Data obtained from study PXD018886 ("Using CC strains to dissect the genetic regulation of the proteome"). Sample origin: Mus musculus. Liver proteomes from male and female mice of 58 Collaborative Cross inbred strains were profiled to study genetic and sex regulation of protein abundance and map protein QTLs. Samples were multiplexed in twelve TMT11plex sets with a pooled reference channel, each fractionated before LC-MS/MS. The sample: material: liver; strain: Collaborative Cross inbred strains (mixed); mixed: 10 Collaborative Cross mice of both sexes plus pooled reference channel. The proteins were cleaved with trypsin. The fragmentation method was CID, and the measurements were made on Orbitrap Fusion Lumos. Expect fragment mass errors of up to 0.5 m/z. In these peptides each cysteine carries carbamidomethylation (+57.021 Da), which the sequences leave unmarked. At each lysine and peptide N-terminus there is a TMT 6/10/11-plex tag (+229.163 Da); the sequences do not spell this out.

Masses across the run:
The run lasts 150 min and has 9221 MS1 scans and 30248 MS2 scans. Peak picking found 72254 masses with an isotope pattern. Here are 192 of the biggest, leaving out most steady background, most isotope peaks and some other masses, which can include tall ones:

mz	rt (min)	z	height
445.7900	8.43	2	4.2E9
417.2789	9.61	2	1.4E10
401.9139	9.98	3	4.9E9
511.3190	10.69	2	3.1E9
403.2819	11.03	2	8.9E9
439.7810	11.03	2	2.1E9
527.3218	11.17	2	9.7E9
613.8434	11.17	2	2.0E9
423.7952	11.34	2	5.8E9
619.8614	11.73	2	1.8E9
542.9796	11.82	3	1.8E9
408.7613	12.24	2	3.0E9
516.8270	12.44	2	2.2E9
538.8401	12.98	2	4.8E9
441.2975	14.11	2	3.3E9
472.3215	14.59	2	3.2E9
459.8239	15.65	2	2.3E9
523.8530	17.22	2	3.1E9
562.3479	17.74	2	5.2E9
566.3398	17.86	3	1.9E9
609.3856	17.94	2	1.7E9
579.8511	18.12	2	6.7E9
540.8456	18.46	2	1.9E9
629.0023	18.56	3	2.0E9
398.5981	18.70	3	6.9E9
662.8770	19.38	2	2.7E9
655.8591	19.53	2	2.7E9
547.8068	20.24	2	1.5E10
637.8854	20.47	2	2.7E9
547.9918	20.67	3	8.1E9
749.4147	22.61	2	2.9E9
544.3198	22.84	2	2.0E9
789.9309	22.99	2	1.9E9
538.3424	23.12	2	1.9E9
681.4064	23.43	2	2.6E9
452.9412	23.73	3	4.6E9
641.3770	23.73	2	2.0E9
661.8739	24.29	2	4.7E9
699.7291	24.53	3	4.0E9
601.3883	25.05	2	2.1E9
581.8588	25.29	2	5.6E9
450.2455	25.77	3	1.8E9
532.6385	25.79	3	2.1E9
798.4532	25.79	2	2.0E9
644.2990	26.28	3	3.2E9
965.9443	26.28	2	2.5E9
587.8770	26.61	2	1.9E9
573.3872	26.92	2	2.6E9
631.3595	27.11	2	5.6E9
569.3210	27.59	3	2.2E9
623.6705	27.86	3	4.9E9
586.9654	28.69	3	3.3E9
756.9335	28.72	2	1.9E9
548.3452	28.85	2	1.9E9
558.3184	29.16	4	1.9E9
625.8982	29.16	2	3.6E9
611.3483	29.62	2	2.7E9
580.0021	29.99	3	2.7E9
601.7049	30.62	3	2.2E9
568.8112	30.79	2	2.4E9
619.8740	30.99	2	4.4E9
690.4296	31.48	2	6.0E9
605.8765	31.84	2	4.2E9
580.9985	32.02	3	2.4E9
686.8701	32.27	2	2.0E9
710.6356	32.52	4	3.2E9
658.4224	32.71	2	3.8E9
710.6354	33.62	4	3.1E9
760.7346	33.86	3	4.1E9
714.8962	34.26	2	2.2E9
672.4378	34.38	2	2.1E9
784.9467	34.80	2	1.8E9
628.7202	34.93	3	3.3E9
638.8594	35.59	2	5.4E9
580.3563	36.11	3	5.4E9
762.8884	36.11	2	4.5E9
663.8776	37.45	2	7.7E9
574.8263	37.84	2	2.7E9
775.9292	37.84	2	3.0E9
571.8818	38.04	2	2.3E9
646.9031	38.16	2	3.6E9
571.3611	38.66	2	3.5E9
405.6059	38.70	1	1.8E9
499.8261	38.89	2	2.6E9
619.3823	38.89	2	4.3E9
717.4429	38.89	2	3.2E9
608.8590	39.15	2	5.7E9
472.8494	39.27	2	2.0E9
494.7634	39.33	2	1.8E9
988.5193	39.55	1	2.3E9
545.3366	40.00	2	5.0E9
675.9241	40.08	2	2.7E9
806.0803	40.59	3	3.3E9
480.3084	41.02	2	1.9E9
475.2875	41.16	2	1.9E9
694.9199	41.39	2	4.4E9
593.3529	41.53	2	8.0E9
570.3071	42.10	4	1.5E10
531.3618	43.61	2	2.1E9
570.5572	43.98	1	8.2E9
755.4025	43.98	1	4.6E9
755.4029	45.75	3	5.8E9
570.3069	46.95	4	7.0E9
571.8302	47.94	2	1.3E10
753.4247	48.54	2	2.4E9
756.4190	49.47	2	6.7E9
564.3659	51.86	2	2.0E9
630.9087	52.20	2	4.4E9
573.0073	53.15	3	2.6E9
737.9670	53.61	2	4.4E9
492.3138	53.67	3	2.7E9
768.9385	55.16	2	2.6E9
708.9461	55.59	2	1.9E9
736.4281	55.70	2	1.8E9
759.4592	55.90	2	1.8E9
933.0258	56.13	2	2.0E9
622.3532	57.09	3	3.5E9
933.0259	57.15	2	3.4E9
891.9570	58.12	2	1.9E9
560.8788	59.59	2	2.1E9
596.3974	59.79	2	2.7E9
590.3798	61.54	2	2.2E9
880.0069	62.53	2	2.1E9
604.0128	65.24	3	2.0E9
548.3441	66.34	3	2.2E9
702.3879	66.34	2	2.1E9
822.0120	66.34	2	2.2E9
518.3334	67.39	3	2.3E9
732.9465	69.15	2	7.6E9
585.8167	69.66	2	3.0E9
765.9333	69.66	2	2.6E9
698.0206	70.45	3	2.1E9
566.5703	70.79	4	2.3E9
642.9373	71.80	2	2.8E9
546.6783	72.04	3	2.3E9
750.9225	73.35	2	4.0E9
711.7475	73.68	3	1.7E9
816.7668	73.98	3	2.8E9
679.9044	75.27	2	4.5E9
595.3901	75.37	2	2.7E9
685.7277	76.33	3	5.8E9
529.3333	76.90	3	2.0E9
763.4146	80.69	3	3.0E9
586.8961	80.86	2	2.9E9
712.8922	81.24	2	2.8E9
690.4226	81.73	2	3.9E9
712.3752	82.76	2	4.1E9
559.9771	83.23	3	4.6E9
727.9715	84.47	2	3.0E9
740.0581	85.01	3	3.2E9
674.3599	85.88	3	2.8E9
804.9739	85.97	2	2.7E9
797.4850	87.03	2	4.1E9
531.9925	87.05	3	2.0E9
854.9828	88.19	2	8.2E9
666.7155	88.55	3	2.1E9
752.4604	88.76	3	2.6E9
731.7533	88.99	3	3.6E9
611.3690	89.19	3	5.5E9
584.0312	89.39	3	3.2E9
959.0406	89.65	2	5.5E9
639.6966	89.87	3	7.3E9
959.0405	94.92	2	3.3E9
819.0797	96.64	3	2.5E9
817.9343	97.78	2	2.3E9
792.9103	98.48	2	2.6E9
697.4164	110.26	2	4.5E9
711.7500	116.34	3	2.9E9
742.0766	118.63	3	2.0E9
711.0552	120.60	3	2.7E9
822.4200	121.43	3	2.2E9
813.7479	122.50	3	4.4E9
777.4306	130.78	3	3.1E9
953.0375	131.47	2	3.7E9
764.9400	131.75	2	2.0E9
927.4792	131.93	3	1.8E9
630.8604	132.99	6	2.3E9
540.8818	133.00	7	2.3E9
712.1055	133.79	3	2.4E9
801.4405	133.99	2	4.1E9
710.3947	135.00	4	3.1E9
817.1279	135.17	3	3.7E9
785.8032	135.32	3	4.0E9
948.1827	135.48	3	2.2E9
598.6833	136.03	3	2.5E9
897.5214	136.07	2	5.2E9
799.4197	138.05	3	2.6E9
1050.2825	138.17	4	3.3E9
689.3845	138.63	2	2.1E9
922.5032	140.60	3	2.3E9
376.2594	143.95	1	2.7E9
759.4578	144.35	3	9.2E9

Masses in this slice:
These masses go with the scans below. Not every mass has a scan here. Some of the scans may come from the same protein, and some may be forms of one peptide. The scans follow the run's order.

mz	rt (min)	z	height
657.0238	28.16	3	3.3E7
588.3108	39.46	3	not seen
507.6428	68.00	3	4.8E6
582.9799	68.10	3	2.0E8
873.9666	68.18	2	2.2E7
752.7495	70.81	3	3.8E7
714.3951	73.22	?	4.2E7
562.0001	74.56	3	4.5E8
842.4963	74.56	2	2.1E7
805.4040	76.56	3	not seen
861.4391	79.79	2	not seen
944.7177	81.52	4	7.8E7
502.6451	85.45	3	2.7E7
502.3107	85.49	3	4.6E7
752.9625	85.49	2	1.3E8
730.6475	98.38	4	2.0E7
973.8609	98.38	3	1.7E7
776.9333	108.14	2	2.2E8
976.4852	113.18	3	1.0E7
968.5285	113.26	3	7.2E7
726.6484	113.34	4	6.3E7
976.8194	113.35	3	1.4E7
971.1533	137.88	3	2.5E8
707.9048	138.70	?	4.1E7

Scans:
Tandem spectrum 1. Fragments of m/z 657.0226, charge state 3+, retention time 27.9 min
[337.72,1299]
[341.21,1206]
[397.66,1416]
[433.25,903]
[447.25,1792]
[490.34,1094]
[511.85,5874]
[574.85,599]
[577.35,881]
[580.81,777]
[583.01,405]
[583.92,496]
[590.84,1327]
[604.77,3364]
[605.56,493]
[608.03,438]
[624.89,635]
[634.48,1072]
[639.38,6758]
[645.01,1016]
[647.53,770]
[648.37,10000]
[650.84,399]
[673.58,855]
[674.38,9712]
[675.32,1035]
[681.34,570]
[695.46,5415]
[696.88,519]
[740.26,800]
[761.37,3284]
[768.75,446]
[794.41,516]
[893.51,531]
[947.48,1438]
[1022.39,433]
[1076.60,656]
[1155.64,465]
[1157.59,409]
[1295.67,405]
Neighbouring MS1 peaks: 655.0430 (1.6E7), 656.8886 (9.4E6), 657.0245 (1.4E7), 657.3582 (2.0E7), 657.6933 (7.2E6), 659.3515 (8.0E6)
Peak annotations: 337.72 (y(5)++); 341.21 (b(4)++); 397.66 (b(5)++); 433.25 (y(2)+); 447.25 (b(6)++); 490.34 (y(3)+); 511.85 (b(7)++); 577.35 (y(4)+); 604.77 (b(8)++); 639.38 (b(9)-H2O++); 645.01 (y(10)++); 648.37 (b(9)++); 674.38 (y(5)+); 675.32 (y(5)+ iso1); 681.34 (b(4)+); 696.88 (b(10)++); 740.26 (b(11)++); 761.37 (y(6)+); 768.75 (b(12)++); 794.41 (b(5)+); 893.51 (b(6)+); 947.48 (y(7)+); 1022.39 (b(7)+); 1076.60 (y(8)+); 1157.59 (y(9)-H2O+); 1295.67 (b(9)+)
Best hit: ENAHIVEWSPSGGK, high, 99%
Source protein: p21-activated protein kinase-interacting protein 1 (Pak1ip1, Q9DCE5)

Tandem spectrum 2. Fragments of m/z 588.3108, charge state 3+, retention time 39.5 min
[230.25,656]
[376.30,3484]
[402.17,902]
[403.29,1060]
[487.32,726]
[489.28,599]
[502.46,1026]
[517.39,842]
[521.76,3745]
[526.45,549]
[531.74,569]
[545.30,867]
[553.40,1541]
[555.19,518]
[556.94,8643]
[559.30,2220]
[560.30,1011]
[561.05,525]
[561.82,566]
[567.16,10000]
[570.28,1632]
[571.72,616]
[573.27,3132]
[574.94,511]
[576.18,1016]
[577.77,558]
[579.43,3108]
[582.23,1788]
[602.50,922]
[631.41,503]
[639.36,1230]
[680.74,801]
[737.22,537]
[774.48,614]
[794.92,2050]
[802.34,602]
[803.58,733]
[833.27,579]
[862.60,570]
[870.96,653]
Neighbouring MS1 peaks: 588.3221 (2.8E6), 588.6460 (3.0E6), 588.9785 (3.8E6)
Peak annotations: 403.29 (y(3)+); 502.46 (y(4)+); 545.30 (y(9)-H2O++); 559.30 (b(3)+); 560.30 (b(3)+ iso1); 631.41 (b(9)++); 639.36 (y(5)+); 680.74 (b(10)++); 794.92 (b(12)++); 802.34 (y(6)+)
Best hit: MVVPSM[+15.9949]AYHVIDR, fairly high, 95%
Source protein: Acyl-CoA dehydrogenase family member 10 (Acad10, Q8K370)

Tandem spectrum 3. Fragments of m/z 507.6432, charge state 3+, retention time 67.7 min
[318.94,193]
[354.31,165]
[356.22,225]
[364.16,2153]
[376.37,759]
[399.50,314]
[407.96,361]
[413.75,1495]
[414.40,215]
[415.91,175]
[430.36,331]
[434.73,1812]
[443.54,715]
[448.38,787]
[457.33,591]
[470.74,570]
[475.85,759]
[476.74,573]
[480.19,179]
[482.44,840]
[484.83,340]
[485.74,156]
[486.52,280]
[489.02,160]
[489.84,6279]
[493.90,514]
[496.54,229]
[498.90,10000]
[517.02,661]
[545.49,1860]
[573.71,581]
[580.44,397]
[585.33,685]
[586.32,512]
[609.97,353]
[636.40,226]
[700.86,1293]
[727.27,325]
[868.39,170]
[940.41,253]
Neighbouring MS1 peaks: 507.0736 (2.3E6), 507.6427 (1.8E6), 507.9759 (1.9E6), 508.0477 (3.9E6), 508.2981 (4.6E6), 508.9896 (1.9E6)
Peak annotations: 376.37 (y(1)+); 407.96 (b(6)++); 434.73 (b(7)-H2O++ or b(7)-NH3++); 443.54 (b(7)++); 489.84 (y(2)+); 636.40 (y(3)+)
Best hit: TAALDIAM[+15.9949]IK, fairly high, 90%
Source protein: Acyl-CoA dehydrogenase family member 10 (Acad10, Q8K370)

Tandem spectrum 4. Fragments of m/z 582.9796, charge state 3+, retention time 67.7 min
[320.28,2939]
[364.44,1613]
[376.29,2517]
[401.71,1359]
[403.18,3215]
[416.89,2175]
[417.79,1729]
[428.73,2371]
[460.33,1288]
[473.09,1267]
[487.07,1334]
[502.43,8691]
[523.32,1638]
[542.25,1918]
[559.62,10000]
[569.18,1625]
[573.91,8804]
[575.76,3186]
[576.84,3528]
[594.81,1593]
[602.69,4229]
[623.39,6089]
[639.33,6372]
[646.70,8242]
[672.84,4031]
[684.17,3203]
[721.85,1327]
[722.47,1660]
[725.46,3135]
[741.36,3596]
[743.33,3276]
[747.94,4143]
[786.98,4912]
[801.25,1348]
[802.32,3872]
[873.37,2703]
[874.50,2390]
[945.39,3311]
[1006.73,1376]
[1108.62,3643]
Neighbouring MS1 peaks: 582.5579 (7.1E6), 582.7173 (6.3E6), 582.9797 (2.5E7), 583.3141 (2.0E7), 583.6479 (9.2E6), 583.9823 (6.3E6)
Compared with scan 2, the neutral mass is about 15.99 Da lighter. The peaks in common include scan 2's y(3)+, y(4)+, y(5)+ and y(6)+. Moved by the same mass, divided by the ion's charge: that scan's b(9)++ to 623.39, b(10)++ to 672.84, b(12)++ to 786.98.
Peak annotations: 320.28 (y(5)++); 401.71 (y(6)++); 403.18 (y(3)+); 460.33 (b(2)+); 473.09 (b(7)++); 502.43 (y(4)+); 594.81 (y(10)++); 623.39 (b(9)++); 639.33 (y(5)+); 672.84 (b(10)++); 743.33 (b(5)+); 786.98 (b(12)++); 802.32 (y(6)+); 873.37 (y(7)+); 945.39 (b(7)+); 1108.62 (b(8)+)
Best hit: MVVPSMAYHVIDR, high, 99%
Source protein: Acyl-CoA dehydrogenase family member 10 (Acad10, Q8K370)

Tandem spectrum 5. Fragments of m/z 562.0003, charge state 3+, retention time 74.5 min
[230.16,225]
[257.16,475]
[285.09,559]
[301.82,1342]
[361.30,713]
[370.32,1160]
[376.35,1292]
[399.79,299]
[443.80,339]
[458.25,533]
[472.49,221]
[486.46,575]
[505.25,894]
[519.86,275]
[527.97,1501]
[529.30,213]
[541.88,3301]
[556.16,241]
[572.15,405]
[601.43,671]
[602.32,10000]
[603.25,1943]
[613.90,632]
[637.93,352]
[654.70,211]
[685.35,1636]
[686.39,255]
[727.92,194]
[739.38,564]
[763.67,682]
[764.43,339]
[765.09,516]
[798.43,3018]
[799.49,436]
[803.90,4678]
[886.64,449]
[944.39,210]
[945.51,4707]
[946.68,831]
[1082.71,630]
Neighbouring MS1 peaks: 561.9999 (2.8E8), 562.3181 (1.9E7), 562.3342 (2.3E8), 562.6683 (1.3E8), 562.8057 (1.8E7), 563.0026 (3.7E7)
Peak annotations: 301.82 (y(3)++); 370.32 (y(4)++); 376.35 (y(1)+); 399.79 (b(5)++); 443.80 (y(5)++); 458.25 (b(2)+); 505.25 (y(2)+); 541.88 (b(7)++); 572.15 (b(3)+); 602.32 (y(3)+); 603.25 (y(3)+ iso1); 613.90 (y(8)++); 685.35 (b(4)+); 686.39 (b(4)+ iso1); 739.38 (y(4)+); 798.43 (b(5)+); 799.49 (b(5)+ iso1); 945.51 (b(6)+); 946.68 (b(6)+ iso1); 1082.71 (b(7)+)
Best hit: LDNLIFHPEK, high, 99%
Source protein: Acyl-CoA dehydrogenase family member 10 (Acad10, Q8K370)

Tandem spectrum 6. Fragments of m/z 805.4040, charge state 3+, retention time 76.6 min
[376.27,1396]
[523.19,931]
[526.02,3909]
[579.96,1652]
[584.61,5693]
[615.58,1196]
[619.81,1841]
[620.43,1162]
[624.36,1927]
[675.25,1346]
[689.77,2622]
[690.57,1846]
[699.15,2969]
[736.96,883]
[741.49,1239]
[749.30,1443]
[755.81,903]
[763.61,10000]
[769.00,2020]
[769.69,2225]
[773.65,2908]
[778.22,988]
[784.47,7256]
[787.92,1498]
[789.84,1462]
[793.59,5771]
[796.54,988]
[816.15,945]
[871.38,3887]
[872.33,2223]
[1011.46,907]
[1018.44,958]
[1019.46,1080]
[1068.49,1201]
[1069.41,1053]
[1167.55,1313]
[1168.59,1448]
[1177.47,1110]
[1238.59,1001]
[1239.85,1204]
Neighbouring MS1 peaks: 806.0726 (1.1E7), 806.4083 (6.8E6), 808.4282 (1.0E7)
Peak annotations: 376.27 (y(1)+); 523.19 (y(2)+); 584.61 (b(9)++); 619.81 (b(10)++); 624.36 (y(3)+); 699.15 (b(12)++); 763.61 (b(13)-H2O++); 784.47 (y(4)+); 816.15 (b(14)++); 871.38 (y(5)+); 872.33 (y(5)+ iso1); 1018.44 (y(6)+); 1068.49 (b(8)+); 1167.55 (b(9)+); 1238.59 (b(10)+)
Best hit: LPDEDPTAVAGTFSCTM[+15.9949]K, high, 99%
Source protein: Coatomer subunit gamma-2 (Copg2, Q9QXK3)

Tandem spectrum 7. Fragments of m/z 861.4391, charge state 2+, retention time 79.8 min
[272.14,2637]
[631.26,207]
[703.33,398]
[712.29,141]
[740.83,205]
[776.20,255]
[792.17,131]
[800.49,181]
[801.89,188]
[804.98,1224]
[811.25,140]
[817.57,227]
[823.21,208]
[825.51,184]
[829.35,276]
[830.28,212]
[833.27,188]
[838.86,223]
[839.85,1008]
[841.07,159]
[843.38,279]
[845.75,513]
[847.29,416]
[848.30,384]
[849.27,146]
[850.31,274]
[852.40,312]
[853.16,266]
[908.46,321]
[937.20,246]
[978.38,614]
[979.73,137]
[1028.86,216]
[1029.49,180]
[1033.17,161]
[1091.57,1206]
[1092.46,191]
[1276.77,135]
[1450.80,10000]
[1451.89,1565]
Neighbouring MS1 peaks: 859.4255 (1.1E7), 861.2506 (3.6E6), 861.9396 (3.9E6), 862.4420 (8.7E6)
Peak annotations: 272.14 (y(2)+); 631.26 (y(5)+); 703.33 (b(5)+); 850.31 (b(6)+); 852.40 (p-H2O++); 978.38 (b(7)+); 1091.57 (b(8)+); 1092.46 (b(8)+ iso1); 1450.80 (b(11)+); 1451.89 (b(11)+ iso1)
Best hit: SEAGEFQLPFDPR, high, 99%
Source protein: Protein-glutamine gamma-glutamyltransferase K (Tgm1, Q9JLF6)

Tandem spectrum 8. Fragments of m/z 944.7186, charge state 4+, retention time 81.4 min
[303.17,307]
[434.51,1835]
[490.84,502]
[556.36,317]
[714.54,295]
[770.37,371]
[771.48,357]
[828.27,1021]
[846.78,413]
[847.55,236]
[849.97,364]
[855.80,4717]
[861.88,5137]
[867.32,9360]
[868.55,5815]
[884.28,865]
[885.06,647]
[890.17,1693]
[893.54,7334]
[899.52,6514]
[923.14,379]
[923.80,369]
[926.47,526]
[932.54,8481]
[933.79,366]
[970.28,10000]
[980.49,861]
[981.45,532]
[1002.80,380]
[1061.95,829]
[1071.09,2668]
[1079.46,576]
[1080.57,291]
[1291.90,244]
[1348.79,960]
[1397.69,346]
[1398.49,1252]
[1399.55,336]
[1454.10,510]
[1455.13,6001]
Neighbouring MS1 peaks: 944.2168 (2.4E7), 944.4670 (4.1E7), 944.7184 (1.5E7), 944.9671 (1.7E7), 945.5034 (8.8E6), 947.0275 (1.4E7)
Peak annotations: 434.51 (y(8)++); 490.84 (y(9)++); 556.36 (b(7)++); 770.37 (y(7)+); 867.32 (y(8)+); 899.52 (b(21)+++); 932.54 (b(22)+++); 970.28 (b(14)++); 980.49 (y(9)+); 981.45 (y(9)+ iso1); 1061.95 (b(16)-NH3++ or b(16)-H2O++); 1079.46 (y(10)+); 1080.57 (y(10)+ iso1); 1291.90 (b(20)++); 1397.69 (b(22)++); 1454.10 (b(23)++)
Best hit: TLHMFHDEEYAQAHSLPEDTLVLPPASPDQR via the M+2 peak, fairly high, 90%
Source protein: 60 kDa lysophospholipase (Aspg, A0JNU3)

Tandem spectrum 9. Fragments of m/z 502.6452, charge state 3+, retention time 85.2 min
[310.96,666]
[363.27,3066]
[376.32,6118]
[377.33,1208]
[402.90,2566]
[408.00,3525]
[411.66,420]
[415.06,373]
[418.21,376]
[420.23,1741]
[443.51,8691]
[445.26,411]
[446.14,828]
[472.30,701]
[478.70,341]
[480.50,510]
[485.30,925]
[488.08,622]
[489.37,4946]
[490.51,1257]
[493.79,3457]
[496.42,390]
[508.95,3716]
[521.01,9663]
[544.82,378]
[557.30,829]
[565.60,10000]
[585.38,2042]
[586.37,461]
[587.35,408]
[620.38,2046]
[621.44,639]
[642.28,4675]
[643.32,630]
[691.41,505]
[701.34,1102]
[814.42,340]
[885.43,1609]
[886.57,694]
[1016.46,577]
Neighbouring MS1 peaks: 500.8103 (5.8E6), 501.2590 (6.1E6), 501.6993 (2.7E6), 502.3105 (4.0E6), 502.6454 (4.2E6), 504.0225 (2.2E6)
Peak annotations: 376.32 (y(1)+); 377.33 (y(1)+ iso1); 402.90 (y(5)++); 408.00 (b(6)++); 443.51 (b(7)++); 445.26 (a(3)+); 472.30 (y(2)-NH3+); 489.37 (y(2)+); 490.51 (y(2)+ iso1); 496.42 (p-H2O+++); 508.95 (b(8)++); 565.60 (b(9)++); 586.37 (b(4)+); 620.38 (y(3)+); 621.44 (y(3)+ iso1); 691.41 (y(4)+); 701.34 (b(5)+); 814.42 (b(6)+); 885.43 (b(7)+); 886.57 (b(7)+ iso1); 1016.46 (b(8)+)
Best hit: TAALDIAMIK via the M+1 peak, high, 99%
Source protein: Acyl-CoA dehydrogenase family member 10 (Acad10, Q8K370)

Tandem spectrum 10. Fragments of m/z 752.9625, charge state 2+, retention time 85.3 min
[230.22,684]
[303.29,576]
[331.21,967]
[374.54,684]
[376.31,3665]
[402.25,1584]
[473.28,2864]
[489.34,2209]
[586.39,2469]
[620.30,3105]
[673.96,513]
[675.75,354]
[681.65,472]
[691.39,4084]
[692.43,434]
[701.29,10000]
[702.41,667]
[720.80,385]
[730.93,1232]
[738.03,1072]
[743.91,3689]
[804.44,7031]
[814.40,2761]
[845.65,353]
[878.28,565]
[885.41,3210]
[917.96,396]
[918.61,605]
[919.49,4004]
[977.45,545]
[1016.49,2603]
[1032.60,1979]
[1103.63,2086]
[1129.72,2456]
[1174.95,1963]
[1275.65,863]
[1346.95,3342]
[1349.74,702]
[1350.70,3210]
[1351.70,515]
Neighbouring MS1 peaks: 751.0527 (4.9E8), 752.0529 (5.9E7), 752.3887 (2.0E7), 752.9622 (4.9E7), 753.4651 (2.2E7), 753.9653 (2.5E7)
Against scan 3, this peptide measures about 16.00 Da lighter. Shared peaks include that scan's y(1)+ and y(2)+. Shifted by that mass: scan 3's y(3)+ to 620.30.
Peak annotations: 303.29 (a(1)+); 331.21 (b(1)+); 376.31 (y(1)+); 402.25 (b(2)+); 473.28 (b(3)+); 489.34 (y(2)+); 586.39 (b(4)+); 620.30 (y(3)+); 691.39 (y(4)+); 692.43 (y(4)+ iso1); 701.29 (b(5)+); 702.41 (b(5)+ iso1); 743.91 (p-H2O++); 804.44 (y(5)+); 814.40 (b(6)+); 885.41 (b(7)+); 919.49 (y(6)+); 1016.49 (b(8)+); 1032.60 (y(7)+); 1103.63 (y(8)+); 1129.72 (b(9)+)
Best hit: TAALDIAMIK, high, 99%
Source protein: Acyl-CoA dehydrogenase family member 10 (Acad10, Q8K370)

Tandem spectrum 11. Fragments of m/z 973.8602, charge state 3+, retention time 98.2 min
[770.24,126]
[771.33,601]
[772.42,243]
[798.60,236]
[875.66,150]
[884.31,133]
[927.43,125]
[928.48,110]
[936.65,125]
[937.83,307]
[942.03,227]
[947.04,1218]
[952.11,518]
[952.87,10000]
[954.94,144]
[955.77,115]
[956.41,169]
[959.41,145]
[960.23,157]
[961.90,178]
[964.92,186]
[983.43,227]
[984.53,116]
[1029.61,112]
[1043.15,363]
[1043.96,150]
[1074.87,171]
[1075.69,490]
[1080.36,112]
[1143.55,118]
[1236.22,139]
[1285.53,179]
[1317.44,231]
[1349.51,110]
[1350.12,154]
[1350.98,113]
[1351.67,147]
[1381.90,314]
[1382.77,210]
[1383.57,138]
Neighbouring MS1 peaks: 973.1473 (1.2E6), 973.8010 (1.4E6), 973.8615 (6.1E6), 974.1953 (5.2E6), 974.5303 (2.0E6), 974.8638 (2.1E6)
Peak annotations: 771.33 (y(6)+); 772.42 (y(6)+ iso1); 798.60 (y(12)++); 947.04 (y(16)-H2O++); 983.43 (y(8)+); 984.53 (y(8)+ iso1); 1317.44 (y(22)++)
Best hit: GVVM[+15.9949]ETFGSGNGPTKPDLLQELR, fairly high, 90%
Source protein: 60 kDa lysophospholipase (Aspg, A0JNU3)

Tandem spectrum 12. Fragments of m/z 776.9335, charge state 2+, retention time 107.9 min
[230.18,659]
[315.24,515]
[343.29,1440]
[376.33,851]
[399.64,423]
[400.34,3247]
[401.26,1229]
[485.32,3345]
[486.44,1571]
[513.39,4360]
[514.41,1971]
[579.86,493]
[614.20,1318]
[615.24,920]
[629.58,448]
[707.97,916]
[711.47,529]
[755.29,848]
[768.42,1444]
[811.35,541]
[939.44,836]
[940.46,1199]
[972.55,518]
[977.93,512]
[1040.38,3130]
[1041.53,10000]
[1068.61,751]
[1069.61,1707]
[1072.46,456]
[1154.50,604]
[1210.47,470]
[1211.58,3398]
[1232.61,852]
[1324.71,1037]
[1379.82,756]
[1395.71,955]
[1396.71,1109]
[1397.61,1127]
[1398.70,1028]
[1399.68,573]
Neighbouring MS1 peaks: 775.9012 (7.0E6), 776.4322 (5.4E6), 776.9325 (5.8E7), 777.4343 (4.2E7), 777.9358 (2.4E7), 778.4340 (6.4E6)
Peak annotations: 315.24 (a(1)+); 343.29 (b(1)+); 400.34 (b(2)+); 401.26 (b(2)+ iso1); 485.32 (y(3)+); 513.39 (b(3)+); 514.41 (b(3)+ iso1); 614.20 (y(4)+); 711.47 (b(5)+); 1040.38 (y(8)+); 1068.61 (b(8)+)
Best hit: LGIPTVEEYFR, high, 99%
Source protein: Acyl-CoA dehydrogenase family member 10 (Acad10, Q8K370)

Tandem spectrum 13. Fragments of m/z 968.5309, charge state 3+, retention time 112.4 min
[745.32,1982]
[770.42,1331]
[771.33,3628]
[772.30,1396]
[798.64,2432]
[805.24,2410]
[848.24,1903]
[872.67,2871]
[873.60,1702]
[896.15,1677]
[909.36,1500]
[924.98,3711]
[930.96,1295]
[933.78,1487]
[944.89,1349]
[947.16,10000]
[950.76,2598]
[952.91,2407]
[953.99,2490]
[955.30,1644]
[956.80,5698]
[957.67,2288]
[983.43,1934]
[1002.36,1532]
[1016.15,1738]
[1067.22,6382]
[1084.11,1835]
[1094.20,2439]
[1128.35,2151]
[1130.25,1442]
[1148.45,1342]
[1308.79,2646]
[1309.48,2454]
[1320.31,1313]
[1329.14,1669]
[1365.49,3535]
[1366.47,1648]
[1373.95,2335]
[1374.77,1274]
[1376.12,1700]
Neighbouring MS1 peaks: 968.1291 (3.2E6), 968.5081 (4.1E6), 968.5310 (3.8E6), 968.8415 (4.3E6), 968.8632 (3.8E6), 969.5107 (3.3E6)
Compared with scan 11, the neutral mass is about 15.99 Da lighter. Recurring here: scan 11's y(6)+, y(8)+ and y(12)++.
Peak annotations: 745.32 (b(5)+); 771.33 (y(6)+); 772.30 (y(6)+ iso1); 798.64 (y(12)++); 947.16 (y(16)-H2O++); 983.43 (y(8)+); 1067.22 (b(17)++); 1308.79 (b(21)++); 1365.49 (b(12)+ or b(22)++)
Best hit: GVVMETFGSGNGPTKPDLLQELR, fairly high, 90%
Source protein: 60 kDa lysophospholipase (Aspg, A0JNU3)

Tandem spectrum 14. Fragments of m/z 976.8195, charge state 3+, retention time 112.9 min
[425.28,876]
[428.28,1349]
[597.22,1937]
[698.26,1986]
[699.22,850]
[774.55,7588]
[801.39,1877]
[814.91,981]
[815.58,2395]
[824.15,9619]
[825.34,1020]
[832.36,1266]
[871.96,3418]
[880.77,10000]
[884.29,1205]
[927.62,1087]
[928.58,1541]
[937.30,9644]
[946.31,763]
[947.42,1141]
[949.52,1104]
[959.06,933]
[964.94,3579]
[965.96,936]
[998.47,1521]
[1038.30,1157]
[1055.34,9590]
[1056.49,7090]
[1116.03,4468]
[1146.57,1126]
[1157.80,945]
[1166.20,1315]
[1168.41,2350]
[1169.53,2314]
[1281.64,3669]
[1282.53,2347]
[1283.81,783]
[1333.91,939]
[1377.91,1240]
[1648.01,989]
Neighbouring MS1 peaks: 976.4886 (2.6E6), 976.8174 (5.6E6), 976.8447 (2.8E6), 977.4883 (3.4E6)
Peak annotations: 425.28 (y(3)+); 428.28 (b(2)+); 597.22 (y(5)+); 698.26 (y(6)+); 699.22 (y(6)+ iso1); 774.55 (b(13)++); 814.91 (b(14)-H2O++); 824.15 (b(14)++); 832.36 (b(6)+); 880.77 (b(15)++); 884.29 (y(7)+); 937.30 (b(16)++); 946.31 (b(7)+); 998.47 (y(8)+); 1038.30 (y(9)-NH3+); 1055.34 (y(9)+); 1056.49 (y(9)+ iso1); 1116.03 (b(19)++); 1146.57 (b(9)+); 1166.20 (b(20)++); 1168.41 (y(10)+); 1281.64 (y(11)+); 1282.53 (y(11)+ iso1); 1333.91 (b(23)++)
Best hit: VVSAM[+15.9949]VNSLDDNGVLIGNWTGDYSR via the M+1 peak, fairly high, 85% or VVSAM[+15.9949]VNSLDDN[+0.9840]GVLIGNWTGDYSR, very low, 10%
Either deamidation, or the instrument picked a heavier isotope.
Source protein: Protein-glutamine gamma-glutamyltransferase K (Tgm1, Q9JLF6)

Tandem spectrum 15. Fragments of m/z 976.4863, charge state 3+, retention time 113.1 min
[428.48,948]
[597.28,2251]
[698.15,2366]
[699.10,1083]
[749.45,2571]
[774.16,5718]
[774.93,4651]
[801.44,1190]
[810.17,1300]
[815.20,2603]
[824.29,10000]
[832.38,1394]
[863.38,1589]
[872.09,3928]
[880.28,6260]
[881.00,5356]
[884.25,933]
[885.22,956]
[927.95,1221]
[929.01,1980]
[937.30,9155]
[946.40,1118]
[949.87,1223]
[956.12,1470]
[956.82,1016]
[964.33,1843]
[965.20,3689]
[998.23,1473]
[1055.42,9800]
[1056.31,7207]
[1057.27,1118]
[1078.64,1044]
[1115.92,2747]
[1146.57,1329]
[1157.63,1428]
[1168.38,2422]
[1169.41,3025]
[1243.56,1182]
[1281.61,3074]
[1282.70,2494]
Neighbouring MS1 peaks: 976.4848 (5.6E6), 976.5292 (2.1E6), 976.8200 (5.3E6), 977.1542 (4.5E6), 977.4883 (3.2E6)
Peak annotations: 597.28 (y(5)+); 698.15 (y(6)+); 699.10 (y(6)+ iso1); 774.16 (b(13)++); 824.29 (b(14)++); 832.38 (b(6)+); 880.28 (b(15)++); 884.25 (y(7)+); 927.95 (b(16)-H2O++); 937.30 (b(16)++); 946.40 (b(7)+); 965.20 (b(17)++); 998.23 (y(8)+); 1055.42 (y(9)+); 1056.31 (y(9)+ iso1); 1115.92 (b(19)++); 1146.57 (b(9)+); 1168.38 (y(10)+); 1281.61 (y(11)+); 1282.70 (y(11)+ iso1)
Best hit: VVSAM[+15.9949]VNSLDDNGVLIGNWTGDYSR, fairly high, 90%
Source protein: Protein-glutamine gamma-glutamyltransferase K (Tgm1, Q9JLF6)

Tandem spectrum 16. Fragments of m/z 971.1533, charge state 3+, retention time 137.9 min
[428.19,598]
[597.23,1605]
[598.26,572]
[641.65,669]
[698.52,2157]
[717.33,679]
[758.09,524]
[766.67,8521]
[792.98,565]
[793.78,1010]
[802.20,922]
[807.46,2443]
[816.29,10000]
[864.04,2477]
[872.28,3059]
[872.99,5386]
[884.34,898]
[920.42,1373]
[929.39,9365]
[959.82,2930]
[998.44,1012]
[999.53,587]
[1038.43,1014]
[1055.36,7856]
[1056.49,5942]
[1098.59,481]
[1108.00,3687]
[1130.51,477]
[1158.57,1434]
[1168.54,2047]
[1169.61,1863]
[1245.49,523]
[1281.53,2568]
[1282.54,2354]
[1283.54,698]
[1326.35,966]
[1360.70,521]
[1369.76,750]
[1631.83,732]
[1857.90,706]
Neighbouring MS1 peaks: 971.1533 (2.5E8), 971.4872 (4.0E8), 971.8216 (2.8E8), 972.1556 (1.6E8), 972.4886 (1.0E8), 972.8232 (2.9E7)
Compared with scan 15, this peptide measures about 16.00 Da lighter. Recurring here: that scan's y(5)+, y(7)+, y(8)+, y(9)+, y(10)+ and y(11)+. Moved by the same mass, divided by the ion's charge: scan 15's b(9)+ to 1130.51, b(14)++ to 816.29, b(15)++ to 872.28, b(16)++ to 929.39, b(19)++ to 1108.00.
Peak annotations: 428.19 (b(2)+); 597.23 (y(5)+); 598.26 (y(5)+ iso1); 717.33 (b(5)+); 766.67 (b(13)++); 816.29 (b(14)++); 872.28 (b(15)++); 884.34 (y(7)+); 920.42 (b(16)-H2O++ or b(16)-NH3++); 929.39 (b(16)++); 998.44 (y(8)+); 1038.43 (y(9)-NH3+); 1055.36 (y(9)+); 1056.49 (y(9)+ iso1); 1108.00 (b(19)++); 1130.51 (b(9)+); 1158.57 (b(20)++); 1168.54 (y(10)+); 1169.61 (y(10)+ iso1); 1245.49 (b(10)+); 1281.53 (y(11)+); 1282.54 (y(11)+ iso1); 1360.70 (b(11)+)
Best hit: VVSAMVNSLDDNGVLIGNWTGDYSR, high, 99%
Source protein: Protein-glutamine gamma-glutamyltransferase K (Tgm1, Q9JLF6)

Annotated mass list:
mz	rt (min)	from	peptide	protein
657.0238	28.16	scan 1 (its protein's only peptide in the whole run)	ENAHIVEWSPSGGK	Pak1ip1 (rests on one peptide)
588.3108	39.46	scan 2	MVVPSM[+15.9949]AYHVIDR	Acad10
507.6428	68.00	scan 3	TAALDIAM[+15.9949]IK	Acad10
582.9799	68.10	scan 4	MVVPSMAYHVIDR	Acad10
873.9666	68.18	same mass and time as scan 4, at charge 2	MVVPSMAYHVIDR	Acad10
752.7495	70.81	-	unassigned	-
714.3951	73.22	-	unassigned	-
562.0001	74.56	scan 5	LDNLIFHPEK	Acad10
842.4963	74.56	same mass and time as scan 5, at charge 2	LDNLIFHPEK	Acad10
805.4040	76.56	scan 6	LPDEDPTAVAGTFSCTM[+15.9949]K	Copg2
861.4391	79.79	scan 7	SEAGEFQLPFDPR	Tgm1
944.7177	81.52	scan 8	TLHMFHDEEYAQAHSLPEDTLVLPPASPDQR via the M+2 peak	Aspg
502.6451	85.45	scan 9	TAALDIAMIK via the M+1 peak	Acad10
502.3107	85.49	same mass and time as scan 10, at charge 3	TAALDIAMIK	Acad10
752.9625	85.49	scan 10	TAALDIAMIK	Acad10
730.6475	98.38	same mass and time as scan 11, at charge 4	GVVM[+15.9949]ETFGSGNGPTKPDLLQELR	Aspg
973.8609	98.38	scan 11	GVVM[+15.9949]ETFGSGNGPTKPDLLQELR	Aspg
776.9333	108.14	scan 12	LGIPTVEEYFR	Acad10
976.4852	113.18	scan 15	VVSAM[+15.9949]VNSLDDNGVLIGNWTGDYSR	Tgm1
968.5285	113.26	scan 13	GVVMETFGSGNGPTKPDLLQELR	Aspg
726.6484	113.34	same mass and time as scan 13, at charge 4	GVVMETFGSGNGPTKPDLLQELR	Aspg
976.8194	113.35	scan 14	VVSAM[+15.9949]VNSLDDNGVLIGNWTGDYSR via the M+1 peak	Tgm1
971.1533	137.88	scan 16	VVSAMVNSLDDNGVLIGNWTGDYSR	Tgm1
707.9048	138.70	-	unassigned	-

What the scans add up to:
- Scans 2, 3, 4, 5, 9, 10 and 12: 4 peptides of Acyl-CoA dehydrogenase family member 10 (Acad10, Q8K370). These scans cover residues 466-475, 523-533 and 988-1010 of its 1069 residues.
- Scans 7, 14, 15 and 16: 2 peptides of Protein-glutamine gamma-glutamyltransferase K (Tgm1, Q9JLF6). These scans cover residues 227-239 and 323-347 of its 815 residues.
- Scans 8, 11 and 13: 2 peptides of 60 kDa lysophospholipase (Aspg, A0JNU3). These scans cover residues 41-71 and 262-284 of its 564 residues.